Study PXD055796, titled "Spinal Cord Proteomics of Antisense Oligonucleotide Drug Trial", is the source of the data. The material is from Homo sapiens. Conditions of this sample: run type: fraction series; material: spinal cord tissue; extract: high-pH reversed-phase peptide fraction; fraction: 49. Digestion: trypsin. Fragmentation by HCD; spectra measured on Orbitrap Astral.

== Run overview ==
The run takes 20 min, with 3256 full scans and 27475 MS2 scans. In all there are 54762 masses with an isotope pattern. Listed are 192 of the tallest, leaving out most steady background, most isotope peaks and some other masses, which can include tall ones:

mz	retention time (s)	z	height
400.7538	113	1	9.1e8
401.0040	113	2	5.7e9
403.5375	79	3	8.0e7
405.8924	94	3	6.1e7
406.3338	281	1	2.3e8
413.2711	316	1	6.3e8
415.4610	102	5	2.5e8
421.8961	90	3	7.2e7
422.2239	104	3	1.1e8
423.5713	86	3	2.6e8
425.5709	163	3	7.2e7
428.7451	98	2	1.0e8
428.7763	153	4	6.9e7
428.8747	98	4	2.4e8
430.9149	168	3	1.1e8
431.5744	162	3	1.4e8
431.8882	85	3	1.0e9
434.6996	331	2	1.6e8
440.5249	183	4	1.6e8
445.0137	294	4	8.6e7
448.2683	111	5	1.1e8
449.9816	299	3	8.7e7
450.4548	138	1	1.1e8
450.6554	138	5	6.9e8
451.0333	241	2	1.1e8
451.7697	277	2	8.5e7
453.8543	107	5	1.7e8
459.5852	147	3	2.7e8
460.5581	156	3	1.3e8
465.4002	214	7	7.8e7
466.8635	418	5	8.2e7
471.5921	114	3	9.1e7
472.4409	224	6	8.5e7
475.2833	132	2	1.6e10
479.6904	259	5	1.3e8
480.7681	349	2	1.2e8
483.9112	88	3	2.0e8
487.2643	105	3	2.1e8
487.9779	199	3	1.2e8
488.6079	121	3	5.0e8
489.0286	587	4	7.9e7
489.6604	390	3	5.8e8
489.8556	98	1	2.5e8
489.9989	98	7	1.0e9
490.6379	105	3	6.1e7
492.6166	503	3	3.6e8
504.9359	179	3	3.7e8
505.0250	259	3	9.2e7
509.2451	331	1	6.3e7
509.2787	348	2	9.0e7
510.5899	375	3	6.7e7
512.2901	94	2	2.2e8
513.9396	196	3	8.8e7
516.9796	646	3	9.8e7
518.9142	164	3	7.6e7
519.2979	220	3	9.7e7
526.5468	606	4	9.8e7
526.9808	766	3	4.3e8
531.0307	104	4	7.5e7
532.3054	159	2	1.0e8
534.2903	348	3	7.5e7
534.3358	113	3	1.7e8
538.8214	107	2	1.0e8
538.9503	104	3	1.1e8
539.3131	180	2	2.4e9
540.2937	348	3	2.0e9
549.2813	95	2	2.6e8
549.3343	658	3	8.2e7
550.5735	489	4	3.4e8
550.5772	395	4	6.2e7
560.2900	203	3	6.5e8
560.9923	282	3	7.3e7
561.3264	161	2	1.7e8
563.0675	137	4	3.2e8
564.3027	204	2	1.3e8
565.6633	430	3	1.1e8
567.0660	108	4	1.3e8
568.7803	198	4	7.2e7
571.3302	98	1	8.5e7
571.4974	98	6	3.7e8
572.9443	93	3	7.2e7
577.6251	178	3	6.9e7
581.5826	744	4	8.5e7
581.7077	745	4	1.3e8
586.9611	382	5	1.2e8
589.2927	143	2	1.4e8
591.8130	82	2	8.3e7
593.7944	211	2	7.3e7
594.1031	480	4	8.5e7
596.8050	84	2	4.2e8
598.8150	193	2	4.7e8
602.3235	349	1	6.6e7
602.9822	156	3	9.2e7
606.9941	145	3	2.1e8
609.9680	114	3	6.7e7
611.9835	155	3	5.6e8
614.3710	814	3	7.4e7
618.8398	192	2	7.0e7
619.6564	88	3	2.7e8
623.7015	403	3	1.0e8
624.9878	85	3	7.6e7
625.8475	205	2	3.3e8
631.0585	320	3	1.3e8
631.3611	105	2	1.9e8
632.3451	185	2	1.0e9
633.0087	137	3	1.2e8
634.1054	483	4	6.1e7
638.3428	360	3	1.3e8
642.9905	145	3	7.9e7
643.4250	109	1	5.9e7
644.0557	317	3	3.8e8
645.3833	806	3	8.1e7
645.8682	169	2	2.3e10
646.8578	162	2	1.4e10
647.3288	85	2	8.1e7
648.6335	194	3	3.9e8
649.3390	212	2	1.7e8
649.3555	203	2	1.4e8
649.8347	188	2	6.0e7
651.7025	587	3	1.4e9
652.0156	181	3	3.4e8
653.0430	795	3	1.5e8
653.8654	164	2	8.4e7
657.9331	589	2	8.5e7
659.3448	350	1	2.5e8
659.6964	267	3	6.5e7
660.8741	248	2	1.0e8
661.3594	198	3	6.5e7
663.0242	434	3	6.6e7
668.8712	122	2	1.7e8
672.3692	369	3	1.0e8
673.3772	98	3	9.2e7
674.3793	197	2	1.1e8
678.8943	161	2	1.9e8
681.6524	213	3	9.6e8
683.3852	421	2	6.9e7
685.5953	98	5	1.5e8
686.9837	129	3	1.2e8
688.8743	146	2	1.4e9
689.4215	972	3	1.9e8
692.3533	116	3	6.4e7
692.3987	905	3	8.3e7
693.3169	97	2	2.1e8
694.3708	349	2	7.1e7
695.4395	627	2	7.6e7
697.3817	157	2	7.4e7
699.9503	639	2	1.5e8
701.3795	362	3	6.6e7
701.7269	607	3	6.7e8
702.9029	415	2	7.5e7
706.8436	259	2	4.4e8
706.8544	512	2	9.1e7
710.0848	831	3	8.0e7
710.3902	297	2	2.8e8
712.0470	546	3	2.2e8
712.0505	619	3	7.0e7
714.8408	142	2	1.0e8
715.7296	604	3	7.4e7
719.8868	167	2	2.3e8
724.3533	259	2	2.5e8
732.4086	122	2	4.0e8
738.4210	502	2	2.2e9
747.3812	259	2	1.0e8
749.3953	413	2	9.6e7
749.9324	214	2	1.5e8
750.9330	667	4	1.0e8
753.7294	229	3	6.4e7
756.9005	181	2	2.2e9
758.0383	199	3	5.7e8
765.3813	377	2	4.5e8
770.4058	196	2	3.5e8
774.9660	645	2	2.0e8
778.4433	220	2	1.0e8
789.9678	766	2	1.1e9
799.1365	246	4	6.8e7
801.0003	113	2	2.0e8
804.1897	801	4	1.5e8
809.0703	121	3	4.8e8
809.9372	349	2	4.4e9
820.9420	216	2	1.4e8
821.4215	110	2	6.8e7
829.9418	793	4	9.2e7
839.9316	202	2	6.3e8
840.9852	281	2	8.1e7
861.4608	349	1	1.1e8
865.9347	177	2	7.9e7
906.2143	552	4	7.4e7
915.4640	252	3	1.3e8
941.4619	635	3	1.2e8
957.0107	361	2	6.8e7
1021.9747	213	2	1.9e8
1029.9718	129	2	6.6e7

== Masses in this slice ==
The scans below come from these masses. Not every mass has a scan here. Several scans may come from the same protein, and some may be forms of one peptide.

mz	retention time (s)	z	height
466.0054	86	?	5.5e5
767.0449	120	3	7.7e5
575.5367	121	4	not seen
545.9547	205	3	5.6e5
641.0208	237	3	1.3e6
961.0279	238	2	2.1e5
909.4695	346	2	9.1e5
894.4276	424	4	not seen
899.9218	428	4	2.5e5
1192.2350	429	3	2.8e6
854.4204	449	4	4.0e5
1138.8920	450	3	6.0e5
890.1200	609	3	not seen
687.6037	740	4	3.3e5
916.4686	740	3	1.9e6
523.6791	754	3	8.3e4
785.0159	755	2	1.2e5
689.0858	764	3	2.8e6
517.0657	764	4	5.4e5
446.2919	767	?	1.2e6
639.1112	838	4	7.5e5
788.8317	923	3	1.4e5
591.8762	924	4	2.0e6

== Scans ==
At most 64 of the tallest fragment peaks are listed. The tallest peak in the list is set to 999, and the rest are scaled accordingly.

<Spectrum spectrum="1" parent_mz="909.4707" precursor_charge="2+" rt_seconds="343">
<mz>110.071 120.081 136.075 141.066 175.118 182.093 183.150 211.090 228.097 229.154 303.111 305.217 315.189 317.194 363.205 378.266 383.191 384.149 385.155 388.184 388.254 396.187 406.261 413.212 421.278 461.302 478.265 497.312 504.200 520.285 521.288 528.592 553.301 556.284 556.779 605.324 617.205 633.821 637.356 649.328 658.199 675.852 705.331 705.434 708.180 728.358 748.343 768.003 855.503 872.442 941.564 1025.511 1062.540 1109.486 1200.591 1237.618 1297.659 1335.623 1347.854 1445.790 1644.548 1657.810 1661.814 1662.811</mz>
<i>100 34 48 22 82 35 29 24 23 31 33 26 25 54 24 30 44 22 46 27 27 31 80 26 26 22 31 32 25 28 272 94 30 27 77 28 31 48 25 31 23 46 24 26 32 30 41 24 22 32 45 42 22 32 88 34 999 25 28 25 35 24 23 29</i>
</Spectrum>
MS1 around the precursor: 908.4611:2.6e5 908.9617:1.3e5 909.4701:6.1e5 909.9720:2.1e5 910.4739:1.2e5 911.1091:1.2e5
Peptide matches:
1. [+304.2071]-TDPPIIEGNMEAAR, probability 99%
Protein: Contactin-1 (CNTN1, Q12860)
Ion assignments:
175.118  y1
303.111  internal GNM
317.194  y3
378.266  a1
406.261  b1
421.278  internal PPII
521.288  b2
649.328  y12 2+
748.343  y7
941.564  b6
1200.591  y11
1297.659  y12

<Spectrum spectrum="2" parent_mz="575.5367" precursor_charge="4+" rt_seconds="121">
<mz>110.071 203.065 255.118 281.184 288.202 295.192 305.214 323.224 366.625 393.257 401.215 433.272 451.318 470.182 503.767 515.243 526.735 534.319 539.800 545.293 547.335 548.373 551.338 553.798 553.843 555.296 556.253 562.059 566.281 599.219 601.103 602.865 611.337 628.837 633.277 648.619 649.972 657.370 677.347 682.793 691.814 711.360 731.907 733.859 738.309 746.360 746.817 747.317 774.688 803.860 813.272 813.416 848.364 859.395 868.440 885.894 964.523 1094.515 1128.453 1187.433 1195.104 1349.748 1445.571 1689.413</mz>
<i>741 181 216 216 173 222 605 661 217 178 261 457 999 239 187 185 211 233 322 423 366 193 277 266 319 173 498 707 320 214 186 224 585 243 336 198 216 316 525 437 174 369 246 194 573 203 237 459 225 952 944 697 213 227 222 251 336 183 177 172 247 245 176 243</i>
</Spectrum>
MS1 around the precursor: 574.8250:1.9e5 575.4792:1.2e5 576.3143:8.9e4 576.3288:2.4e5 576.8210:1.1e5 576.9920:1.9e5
Peptide matches:
1. [+304.2071]-QEDSMC[+57.0215]THAEINQK[+304.2071], probability 90%
Protein: Constitutive coactivator of peroxisome proliferator-activated receptor gamma (FAM120B, Q96EK7)
Ion assignments:
110.071  Imm-H
305.214  whole tag
433.272  b1
451.318  y1
470.182  internal C[+57.0215]THA
534.319  a2
545.293  b2-NH3
677.347  b3
682.793  b9 2+
738.309  b10-H2O 2+
746.360  b4-H2O
747.317  b10 2+
803.860  b11 2+

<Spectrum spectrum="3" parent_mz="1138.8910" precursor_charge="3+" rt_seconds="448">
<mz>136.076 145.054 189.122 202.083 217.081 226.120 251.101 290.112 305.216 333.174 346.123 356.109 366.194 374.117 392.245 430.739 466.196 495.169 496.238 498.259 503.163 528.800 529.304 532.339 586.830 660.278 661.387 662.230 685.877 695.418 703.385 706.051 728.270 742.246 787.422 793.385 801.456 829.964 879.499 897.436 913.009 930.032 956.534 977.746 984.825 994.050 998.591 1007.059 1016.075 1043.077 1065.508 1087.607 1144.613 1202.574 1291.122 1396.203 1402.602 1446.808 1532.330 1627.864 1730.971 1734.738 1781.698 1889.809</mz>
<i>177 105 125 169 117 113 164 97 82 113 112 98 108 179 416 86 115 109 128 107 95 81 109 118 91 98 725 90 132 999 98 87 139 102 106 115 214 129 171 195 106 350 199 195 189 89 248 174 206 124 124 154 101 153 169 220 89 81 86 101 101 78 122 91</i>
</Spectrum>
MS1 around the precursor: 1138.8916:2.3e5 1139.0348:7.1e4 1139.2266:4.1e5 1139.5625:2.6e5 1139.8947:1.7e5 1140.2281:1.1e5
Peptide matches:
1. [+304.2071]-SPATPQAK[+304.2071]PDGVTATAADEEEDEYSGGL, probability 90%
Protein: Gamma-soluble NSF attachment protein (NAPG, Q99747)
Ion assignments:
136.076  Imm-Y
189.122  y2
202.083  internal SGG
251.101  internal YS
333.174  y4
356.109  internal DEE-H2O
374.117  internal DEE
392.245  b1
495.169  internal DEYS
496.238  y5
503.163  internal DEEE
532.339  a3
661.387  b4
695.418  b8 2+
801.456  b10 2+
829.964  b11 2+
879.499  b12 2+
930.032  b13 2+
956.534  b14-H2O 2+
1007.059  b15-H2O 2+
1016.075  b15 2+
1043.077  b16-NH3 2+
1144.613  b18 2+

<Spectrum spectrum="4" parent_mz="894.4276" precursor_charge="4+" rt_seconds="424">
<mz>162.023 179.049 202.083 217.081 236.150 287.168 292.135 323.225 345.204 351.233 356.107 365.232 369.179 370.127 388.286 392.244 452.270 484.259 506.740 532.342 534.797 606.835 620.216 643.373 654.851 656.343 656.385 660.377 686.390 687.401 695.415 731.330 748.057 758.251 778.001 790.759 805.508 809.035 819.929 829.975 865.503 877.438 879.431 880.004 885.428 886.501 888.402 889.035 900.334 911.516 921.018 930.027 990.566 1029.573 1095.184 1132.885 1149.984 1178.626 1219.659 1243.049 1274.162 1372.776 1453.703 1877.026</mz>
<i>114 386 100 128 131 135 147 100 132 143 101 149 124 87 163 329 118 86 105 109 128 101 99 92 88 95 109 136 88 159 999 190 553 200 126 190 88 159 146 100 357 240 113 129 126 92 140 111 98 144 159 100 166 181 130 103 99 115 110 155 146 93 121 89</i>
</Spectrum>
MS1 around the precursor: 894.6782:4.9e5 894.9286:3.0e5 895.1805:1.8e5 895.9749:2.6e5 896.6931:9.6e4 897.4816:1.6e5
Relative to scan 3, the neutral mass is about 160.03 Da heavier. Recurring here: scan 3's b1, b8 2+, b11 2+ and b13 2+.
Peptide matches:
1. [+304.2071]-SPATPQAK[+304.2071]PDGVTATAADEEEDEYSGGLC[+57.0215], probability 90%
Protein: Gamma-soluble NSF attachment protein (NAPG, Q99747)
Ion assignments:
179.049  y1
202.083  internal SGG
292.135  y2
369.179  internal PDGV
392.244  b1
532.342  a3
643.373  b4-H2O
695.415  b8 2+
829.975  b11 2+
886.501  b6
900.334  y8
921.018  b13-H2O 2+
930.027  b13 2+

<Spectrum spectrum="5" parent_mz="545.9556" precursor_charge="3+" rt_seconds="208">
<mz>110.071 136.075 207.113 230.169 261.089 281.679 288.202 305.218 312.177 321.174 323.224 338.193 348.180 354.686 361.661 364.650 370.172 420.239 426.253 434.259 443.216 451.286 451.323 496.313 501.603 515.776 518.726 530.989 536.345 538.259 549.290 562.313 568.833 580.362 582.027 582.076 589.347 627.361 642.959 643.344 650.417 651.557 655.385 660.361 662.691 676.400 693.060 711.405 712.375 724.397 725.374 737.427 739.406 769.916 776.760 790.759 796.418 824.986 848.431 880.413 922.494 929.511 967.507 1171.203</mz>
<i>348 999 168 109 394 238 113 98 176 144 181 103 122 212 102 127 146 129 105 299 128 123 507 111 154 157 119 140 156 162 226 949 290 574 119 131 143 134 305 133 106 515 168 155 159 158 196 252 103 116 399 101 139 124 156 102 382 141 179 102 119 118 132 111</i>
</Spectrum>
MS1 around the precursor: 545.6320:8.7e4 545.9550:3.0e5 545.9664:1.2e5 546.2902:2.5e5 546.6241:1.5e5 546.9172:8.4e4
Peptide matches:
1. [+304.2071]-EQYAEMEK[+304.2071], probability 99%
Protein: Biogenesis of lysosome-related organelles complex 1 subunit 5 (BLOC1S5, Q8TDH9)
Ion assignments:
136.075  Imm-Y
281.679  y2-H2O 2+
434.259  b1
451.323  y1
562.313  b2
580.362  y2
711.405  y3
725.374  b3
796.418  b4

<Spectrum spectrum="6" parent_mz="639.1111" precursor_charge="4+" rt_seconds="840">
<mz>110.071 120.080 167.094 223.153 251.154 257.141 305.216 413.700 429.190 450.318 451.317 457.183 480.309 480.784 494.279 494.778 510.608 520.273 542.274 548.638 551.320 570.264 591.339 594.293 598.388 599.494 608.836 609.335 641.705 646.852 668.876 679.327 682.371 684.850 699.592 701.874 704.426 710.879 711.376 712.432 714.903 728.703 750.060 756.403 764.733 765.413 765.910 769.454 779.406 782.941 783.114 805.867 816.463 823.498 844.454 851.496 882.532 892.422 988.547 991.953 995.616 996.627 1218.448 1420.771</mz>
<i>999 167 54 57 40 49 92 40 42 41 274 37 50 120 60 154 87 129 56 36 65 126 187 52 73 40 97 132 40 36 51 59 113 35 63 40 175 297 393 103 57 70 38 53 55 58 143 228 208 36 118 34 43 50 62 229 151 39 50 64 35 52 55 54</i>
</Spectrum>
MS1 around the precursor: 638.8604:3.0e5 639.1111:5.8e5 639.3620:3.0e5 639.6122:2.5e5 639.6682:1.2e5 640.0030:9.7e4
Peptide matches:
1. [+304.2071]-TGQLFHIDFGHILGNFK[+304.2071] via the M+1 peak, probability 99%
Protein: Phosphatidylinositol 4,5-bisphosphate 3-kinase catalytic subunit beta isoform (PIK3CB, P42338)
Ion assignments:
110.071  Imm-H
120.080  Imm-F
451.317  y1
457.183  internal DFGH
494.778  b6 2+
551.320  b7 2+
591.339  b3
598.388  y2
608.836  b8 2+
609.335  b8 2+ 13C
668.876  y9 2+
682.371  b9 2+
701.874  b10-H2O 2+
704.426  b4
710.879  b10 2+
711.376  b10 2+ 13C
712.432  y3
769.454  y4
779.406  b11 2+
782.941  y11 2+
823.498  a5
851.496  b5
882.532  y5
988.547  b6
995.616  y6
996.627  y6 13C

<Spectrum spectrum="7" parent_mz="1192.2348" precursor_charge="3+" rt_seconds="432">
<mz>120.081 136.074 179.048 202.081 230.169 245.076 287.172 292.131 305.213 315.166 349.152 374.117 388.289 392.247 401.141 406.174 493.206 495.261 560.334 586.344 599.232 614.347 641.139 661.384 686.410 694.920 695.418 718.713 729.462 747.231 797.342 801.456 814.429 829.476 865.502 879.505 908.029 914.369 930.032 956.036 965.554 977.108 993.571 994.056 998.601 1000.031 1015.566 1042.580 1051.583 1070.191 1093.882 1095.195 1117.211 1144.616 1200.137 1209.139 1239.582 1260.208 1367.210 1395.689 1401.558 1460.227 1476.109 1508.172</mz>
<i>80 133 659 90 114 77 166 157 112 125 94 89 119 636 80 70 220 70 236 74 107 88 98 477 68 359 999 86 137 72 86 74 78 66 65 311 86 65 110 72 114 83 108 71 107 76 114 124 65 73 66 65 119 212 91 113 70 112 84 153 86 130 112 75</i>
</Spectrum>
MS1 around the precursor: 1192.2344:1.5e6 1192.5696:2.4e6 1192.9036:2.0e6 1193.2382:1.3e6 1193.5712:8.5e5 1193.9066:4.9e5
The same neutral mass as scan 4, at another charge and at about the same time. Recurring here: scan 4's b1, b8 2+, b13 2+, y1 and y2.
Peptide matches:
1. [+304.2071]-SPATPQAK[+304.2071]PDGVTATAADEEEDEYSGGLC[+57.0215], probability 99%
Protein: Gamma-soluble NSF attachment protein (NAPG, Q99747)
Ion assignments:
136.074  Imm-Y
179.048  y1
202.081  internal SGG
245.076  internal DE
292.131  y2
305.213  whole tag
315.166  internal ATAA
349.152  y3
374.117  internal DEE
392.247  b1
406.174  y4
493.206  y5
560.334  b3
661.384  b4
686.410  b8-H2O 2+
695.418  b8 2+
801.456  b10 2+
879.505  b12 2+
930.032  b13 2+
965.554  b14 2+
1042.580  b16-H2O 2+
1051.583  b16 2+
1144.616  b18 2+
1200.137  b19-H2O 2+
1209.139  b19 2+
1395.689  b22 2+
1460.227  b23 2+
1508.172  y26 2+

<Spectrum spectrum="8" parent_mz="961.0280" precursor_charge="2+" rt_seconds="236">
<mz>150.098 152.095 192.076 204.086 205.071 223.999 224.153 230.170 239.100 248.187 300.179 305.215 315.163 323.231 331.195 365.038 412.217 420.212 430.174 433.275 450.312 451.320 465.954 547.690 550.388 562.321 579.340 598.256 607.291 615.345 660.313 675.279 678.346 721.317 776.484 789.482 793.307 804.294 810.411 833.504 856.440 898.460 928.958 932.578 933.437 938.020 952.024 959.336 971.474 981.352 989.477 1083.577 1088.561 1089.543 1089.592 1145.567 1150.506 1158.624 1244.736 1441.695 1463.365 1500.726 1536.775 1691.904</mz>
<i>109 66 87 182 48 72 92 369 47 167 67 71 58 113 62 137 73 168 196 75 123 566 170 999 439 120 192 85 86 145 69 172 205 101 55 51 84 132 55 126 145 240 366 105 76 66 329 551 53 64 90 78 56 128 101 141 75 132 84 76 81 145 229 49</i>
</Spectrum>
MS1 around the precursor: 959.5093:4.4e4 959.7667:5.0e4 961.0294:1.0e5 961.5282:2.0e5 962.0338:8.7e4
Peptide matches:
1. [+304.2071]-QEDPTNVGPEVK[+304.2071], probability 99%
Protein: Constitutive coactivator of peroxisome proliferator-activated receptor gamma (FAM120B, Q96EK7)
Ion assignments:
305.215  whole tag
412.217  internal PTNV
433.275  b1
451.320  y1
550.388  y2
562.321  b2
660.313  b3-NH3
776.484  y4
833.504  y5
932.578  y6
952.024  p-H2O 2+
971.474  b6-H2O
989.477  b6
1088.561  b7
1145.567  b8
1244.736  y9

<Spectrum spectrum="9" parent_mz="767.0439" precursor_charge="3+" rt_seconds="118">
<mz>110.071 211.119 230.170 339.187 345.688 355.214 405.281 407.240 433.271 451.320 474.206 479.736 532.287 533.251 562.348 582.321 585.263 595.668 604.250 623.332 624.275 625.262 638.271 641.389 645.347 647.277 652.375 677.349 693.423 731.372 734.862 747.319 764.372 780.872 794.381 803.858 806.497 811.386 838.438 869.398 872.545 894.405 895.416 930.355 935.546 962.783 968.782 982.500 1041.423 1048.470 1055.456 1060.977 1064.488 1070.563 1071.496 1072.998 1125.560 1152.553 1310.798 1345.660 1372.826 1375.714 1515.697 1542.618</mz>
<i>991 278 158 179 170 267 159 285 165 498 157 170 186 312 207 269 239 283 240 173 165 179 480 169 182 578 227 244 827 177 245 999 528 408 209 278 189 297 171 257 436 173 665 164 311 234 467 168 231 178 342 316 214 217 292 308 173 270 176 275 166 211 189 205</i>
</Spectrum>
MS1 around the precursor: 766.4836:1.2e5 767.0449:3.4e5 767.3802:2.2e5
The same neutral mass as scan 2, at another charge and at about the same time. The peaks in common include scan 2's b1, b3, b10 2+, b11 2+ and y1.
Peptide matches:
1. [+304.2071]-QEDSMC[+57.0215]THAEINQK[+304.2071], probability 99%
Protein: Constitutive coactivator of peroxisome proliferator-activated receptor gamma (FAM120B, Q96EK7)
Ion assignments:
110.071  Imm-H
405.281  a1
433.271  b1
451.320  y1
562.348  y2-NH3
638.271  b8-H2O 2+
647.277  b8 2+
677.349  b3
693.423  y3
747.319  b10 2+
764.372  b4
803.858  b11 2+
806.497  y4
869.398  y12 2+
895.416  b5
935.546  y5
1055.456  b6

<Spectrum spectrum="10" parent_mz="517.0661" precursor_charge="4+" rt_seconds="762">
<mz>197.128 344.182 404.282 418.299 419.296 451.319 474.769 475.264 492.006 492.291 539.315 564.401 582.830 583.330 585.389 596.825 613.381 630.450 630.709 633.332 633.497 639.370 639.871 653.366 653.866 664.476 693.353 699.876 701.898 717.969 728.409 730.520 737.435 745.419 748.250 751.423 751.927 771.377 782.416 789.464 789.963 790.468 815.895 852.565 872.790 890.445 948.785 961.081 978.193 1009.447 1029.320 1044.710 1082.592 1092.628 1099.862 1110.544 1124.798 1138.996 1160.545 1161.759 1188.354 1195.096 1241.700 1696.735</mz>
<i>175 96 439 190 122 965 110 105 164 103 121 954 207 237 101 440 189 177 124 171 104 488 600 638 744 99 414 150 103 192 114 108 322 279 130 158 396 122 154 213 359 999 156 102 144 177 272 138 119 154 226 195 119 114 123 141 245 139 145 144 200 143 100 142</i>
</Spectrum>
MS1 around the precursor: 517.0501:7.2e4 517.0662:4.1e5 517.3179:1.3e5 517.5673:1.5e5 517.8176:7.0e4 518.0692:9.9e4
Peptide matches:
1. [+304.2071]-LC[+57.0215]DVRPFLPVLK[+304.2071], probability 99%
Protein: Phosphatidylinositol 4,5-bisphosphate 3-kinase catalytic subunit beta isoform (PIK3CB, P42338)
Ion assignments:
418.299  b1
451.319  y1
474.769  b5 2+
564.401  y2
596.825  b7 2+
653.366  b8 2+
653.866  b8 2+ 13C
693.353  b3
701.898  b9 2+
751.423  b10 2+

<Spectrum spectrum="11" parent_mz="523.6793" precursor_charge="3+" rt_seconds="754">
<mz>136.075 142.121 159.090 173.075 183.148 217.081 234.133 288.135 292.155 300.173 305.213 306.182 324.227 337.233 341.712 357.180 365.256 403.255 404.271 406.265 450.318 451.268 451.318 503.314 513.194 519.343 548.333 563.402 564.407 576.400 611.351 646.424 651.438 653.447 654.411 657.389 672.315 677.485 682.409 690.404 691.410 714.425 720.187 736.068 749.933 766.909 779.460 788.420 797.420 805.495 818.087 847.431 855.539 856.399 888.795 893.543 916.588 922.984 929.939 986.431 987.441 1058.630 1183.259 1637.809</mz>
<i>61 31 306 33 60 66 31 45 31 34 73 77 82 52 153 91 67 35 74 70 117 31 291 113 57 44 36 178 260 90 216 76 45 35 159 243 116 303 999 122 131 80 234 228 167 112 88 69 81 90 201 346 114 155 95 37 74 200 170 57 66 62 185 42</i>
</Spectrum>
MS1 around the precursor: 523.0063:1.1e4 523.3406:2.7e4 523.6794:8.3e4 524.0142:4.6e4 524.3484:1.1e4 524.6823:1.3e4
Peptide matches:
1. [+304.2071]-TLYPLLIK[+304.2071], probability 99%
Protein: snRNA-activating protein complex subunit 3 (SNAPC3, Q92966)
Ion assignments:
136.075  Imm-Y
305.213  whole tag
324.227  internal PLL
406.265  b1
451.318  y1
519.343  b2
564.407  y2
654.411  a3
677.485  y3
682.409  b3
779.460  b4

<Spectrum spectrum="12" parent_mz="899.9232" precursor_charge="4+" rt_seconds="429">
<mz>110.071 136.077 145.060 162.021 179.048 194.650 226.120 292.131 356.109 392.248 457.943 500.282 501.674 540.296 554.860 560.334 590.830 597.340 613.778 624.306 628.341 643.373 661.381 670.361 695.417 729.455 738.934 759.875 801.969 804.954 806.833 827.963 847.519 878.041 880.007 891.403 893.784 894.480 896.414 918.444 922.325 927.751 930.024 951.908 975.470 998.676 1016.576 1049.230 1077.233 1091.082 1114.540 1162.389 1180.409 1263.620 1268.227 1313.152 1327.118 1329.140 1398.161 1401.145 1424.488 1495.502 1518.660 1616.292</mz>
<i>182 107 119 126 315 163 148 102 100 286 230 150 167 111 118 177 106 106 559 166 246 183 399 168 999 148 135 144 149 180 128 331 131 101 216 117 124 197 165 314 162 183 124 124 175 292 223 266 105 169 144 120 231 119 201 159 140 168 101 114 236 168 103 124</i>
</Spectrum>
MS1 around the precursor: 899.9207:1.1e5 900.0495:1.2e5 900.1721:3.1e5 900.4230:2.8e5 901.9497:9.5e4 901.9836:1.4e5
Peptide matches:
1. [+304.2071]-SPATPQAK[+304.2071]PDGVTATAADEEEDEYSGGLC[+57.0215] plus a sodium ion in place of a proton (+21.982 Da), site not determined, probability 40%
Protein: Gamma-soluble NSF attachment protein (NAPG, Q99747), if the peptide is right
Ion assignments:
136.077  Imm-Y
179.048  y1
292.131  y2
392.248  b1
560.334  b3
643.373  b4-H2O
661.381  b4
695.417  b8 2+
729.455  internal PQAK[+304.2071]
922.325  y8
930.024  b13 2+
1162.389  y10-H2O
1180.409  y10
1495.502  y13

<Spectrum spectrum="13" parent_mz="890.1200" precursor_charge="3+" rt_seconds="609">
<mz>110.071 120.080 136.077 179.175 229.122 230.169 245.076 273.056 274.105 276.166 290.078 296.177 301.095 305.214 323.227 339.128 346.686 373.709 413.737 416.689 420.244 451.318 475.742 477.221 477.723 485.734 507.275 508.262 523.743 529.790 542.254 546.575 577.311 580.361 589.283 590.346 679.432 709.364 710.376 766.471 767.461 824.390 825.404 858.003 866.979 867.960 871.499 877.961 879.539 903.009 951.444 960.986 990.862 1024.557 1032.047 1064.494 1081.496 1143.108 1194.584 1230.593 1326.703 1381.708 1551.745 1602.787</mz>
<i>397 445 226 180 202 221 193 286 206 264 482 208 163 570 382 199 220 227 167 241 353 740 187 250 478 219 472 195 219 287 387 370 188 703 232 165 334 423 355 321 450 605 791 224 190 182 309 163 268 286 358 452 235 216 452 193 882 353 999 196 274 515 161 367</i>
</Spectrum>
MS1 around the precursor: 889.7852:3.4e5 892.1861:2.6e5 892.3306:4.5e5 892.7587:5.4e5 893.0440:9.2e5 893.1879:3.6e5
Peptide matches:
1. [+304.2071]-DSTTDEQLFRC[+57.0215]ELSVEK[+304.2071] via the M+3 peak, probability 85%
Protein: Geranylgeranyl transferase type-2 subunit alpha (RABGGTA, Q92696)
Ion assignments:
120.080  Imm-F
305.214  whole tag
420.244  b1
451.318  y1
507.275  b2
580.361  y2
679.432  y3
709.364  b4
766.471  y4
824.390  b5
879.539  y5
1081.496  b7
1194.584  b8

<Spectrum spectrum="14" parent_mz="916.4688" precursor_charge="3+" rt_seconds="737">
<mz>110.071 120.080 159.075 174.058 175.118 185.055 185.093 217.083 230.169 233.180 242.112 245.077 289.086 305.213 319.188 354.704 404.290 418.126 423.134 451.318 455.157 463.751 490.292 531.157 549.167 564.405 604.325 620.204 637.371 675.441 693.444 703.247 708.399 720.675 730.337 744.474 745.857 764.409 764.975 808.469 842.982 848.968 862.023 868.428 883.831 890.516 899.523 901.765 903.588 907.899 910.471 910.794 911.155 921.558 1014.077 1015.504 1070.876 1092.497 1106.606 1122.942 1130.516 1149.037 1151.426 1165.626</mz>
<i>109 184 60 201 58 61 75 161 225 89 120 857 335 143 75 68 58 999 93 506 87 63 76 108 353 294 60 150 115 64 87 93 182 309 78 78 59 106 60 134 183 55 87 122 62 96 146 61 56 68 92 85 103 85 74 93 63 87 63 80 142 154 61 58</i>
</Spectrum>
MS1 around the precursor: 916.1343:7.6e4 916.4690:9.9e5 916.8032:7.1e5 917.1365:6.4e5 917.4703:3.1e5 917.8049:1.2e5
Peptide matches:
1. [+42.0106]-MDEMATTQISK[+304.2071]DELDELK[+304.2071], probability 99%
Protein: Plastin-3 (PLS3, P13797)
Ion assignments:
174.058  b1
217.083  internal DE-CO
245.077  internal DE
289.086  b2
305.213  whole tag
418.126  b3
451.318  y1
531.157  b4-H2O
549.167  b4
564.405  y2
620.204  b5
675.441  y3-H2O
693.444  y3
703.247  b6-H2O
764.409  internal SK[+304.2071]DE
808.469  y4
842.982  y9 2+
890.516  y10-H2O 2+
899.523  y10 2+
910.471  p-H2O 3+
910.794  p-NH3 3+
921.558  y5
1014.077  y12 2+
1092.497  b16 2+
1149.037  b17 2+
1165.626  y7

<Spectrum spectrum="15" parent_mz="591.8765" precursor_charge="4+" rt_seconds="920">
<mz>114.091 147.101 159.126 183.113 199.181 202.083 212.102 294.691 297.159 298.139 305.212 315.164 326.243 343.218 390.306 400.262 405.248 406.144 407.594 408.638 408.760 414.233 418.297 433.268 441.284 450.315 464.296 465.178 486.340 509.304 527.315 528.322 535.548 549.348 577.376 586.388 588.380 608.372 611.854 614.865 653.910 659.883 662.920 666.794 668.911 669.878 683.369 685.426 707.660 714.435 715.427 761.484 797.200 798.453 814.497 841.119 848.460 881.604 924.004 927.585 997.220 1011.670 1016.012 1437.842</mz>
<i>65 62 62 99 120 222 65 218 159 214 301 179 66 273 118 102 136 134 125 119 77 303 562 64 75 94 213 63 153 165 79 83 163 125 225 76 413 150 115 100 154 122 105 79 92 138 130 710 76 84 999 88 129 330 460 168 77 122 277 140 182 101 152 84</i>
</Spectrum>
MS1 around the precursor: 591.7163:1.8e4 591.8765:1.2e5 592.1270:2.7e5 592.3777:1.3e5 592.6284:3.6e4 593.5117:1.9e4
Peptide matches:
1. [+304.2071]-IPAEVLILNSIVLPHK[+304.2071], probability 99%
Protein: Mannose-1-phosphate guanylyltransferase regulatory subunit alpha (GMPPA, Q96IJ6)
Ion assignments:
294.691  y2 2+
298.139  internal PAE
305.212  whole tag
315.164  internal LNS
326.243  internal VLI
343.218  y3 2+
390.306  a1
414.233  internal NSIV
418.297  b1
549.348  y7 2+
586.388  b3
588.380  y2
653.910  y9-H2O 2+
662.920  y9 2+
685.426  y3
715.427  b4
814.497  b5
927.585  b6

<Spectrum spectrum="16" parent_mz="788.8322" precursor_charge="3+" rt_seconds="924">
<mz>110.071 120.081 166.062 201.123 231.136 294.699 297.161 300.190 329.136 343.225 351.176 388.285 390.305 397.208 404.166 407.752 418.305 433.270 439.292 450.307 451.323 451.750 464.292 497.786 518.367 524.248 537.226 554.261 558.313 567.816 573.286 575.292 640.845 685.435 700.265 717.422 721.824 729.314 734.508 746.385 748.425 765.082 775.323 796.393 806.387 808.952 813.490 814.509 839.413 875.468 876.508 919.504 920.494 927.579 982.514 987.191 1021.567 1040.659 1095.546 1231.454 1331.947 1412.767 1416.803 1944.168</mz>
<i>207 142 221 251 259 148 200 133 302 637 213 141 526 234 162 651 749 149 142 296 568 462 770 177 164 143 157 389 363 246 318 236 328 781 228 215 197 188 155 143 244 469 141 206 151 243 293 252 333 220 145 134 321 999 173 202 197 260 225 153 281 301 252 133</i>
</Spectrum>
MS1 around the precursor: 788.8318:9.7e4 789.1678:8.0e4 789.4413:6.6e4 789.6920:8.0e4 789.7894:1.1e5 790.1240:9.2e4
The same neutral mass as scan 15, in a different charge state and at about the same time. Recurring here: that scan's b1, b5, b6, y2 2+, y3 and y3 2+.
Peptide matches:
1. [+304.2071]-IPAEVLILNSIVLPHK[+304.2071], probability 90%
Protein: Mannose-1-phosphate guanylyltransferase regulatory subunit alpha (GMPPA, Q96IJ6)
Ion assignments:
110.071  Imm-H
294.699  y2 2+
343.225  y3 2+
390.305  a1
418.305  b1
451.323  y1
685.435  y3
814.509  b5
927.579  b6
1040.659  b7

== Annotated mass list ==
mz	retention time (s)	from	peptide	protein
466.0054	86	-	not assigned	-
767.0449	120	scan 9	[+304.2071]-QEDSMC[+57.0215]THAEINQK[+304.2071]	FAM120B
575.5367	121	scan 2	[+304.2071]-QEDSMC[+57.0215]THAEINQK[+304.2071]	FAM120B
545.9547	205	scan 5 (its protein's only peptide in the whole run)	[+304.2071]-EQYAEMEK[+304.2071]	BLOC1S5 (rests on one peptide)
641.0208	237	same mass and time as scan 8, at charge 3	[+304.2071]-QEDPTNVGPEVK[+304.2071]	FAM120B
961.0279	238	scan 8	[+304.2071]-QEDPTNVGPEVK[+304.2071]	FAM120B
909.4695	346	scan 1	[+304.2071]-TDPPIIEGNMEAAR	CNTN1
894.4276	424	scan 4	[+304.2071]-SPATPQAK[+304.2071]PDGVTATAADEEEDEYSGGLC[+57.0215]	NAPG
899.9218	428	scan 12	[+304.2071]-SPATPQAK[+304.2071]PDGVTATAADEEEDEYSGGLC[+57.0215] and a sodium ion in place of a proton (+21.982 Da), position not fixed by the fragments (only a guess)	NAPG, if the peptide is right
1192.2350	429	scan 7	[+304.2071]-SPATPQAK[+304.2071]PDGVTATAADEEEDEYSGGLC[+57.0215]	NAPG
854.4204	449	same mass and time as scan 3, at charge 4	[+304.2071]-SPATPQAK[+304.2071]PDGVTATAADEEEDEYSGGL	NAPG
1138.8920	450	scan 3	[+304.2071]-SPATPQAK[+304.2071]PDGVTATAADEEEDEYSGGL	NAPG
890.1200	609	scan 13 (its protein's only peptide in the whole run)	[+304.2071]-DSTTDEQLFRC[+57.0215]ELSVEK[+304.2071] via the M+3 peak	RABGGTA (rests on one peptide)
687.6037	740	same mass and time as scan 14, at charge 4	[+42.0106]-MDEMATTQISK[+304.2071]DELDELK[+304.2071]	PLS3
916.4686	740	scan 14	[+42.0106]-MDEMATTQISK[+304.2071]DELDELK[+304.2071]	PLS3
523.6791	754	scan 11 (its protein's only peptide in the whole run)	[+304.2071]-TLYPLLIK[+304.2071]	SNAPC3 (rests on one peptide)
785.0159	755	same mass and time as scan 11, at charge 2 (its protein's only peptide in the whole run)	[+304.2071]-TLYPLLIK[+304.2071]	SNAPC3 (rests on one peptide)
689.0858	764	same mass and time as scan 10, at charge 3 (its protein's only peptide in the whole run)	[+304.2071]-LC[+57.0215]DVRPFLPVLK[+304.2071]	PIK3CB (rests on one peptide)
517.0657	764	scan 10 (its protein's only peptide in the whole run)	[+304.2071]-LC[+57.0215]DVRPFLPVLK[+304.2071]	PIK3CB (rests on one peptide)
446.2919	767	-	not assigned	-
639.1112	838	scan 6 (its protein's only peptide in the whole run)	[+304.2071]-TGQLFHIDFGHILGNFK[+304.2071] via the M+1 peak	PIK3CB (rests on one peptide)
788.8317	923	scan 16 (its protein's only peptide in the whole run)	[+304.2071]-IPAEVLILNSIVLPHK[+304.2071]	GMPPA (rests on one peptide)
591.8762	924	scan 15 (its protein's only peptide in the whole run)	[+304.2071]-IPAEVLILNSIVLPHK[+304.2071]	GMPPA (rests on one peptide)

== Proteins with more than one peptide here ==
- Scans 2, 8 and 9: 2 peptides of Constitutive coactivator of peroxisome proliferator-activated receptor gamma (FAM120B, Q96EK7). These scans cover residues 518-531 and 554-565 of its 910 residues.
- Scans 3, 4 and 7: 2 peptides of Gamma-soluble NSF attachment protein (NAPG, Q99747). These scans cover residues 284-312 of its 312 residues. Scan 12 may belong here too.
- Scans 6 and 10: 2 peptides of Phosphatidylinositol 4,5-bisphosphate 3-kinase catalytic subunit beta isoform (PIK3CB, P42338). These scans cover residues 99-110 and 930-946 of its 1070 residues.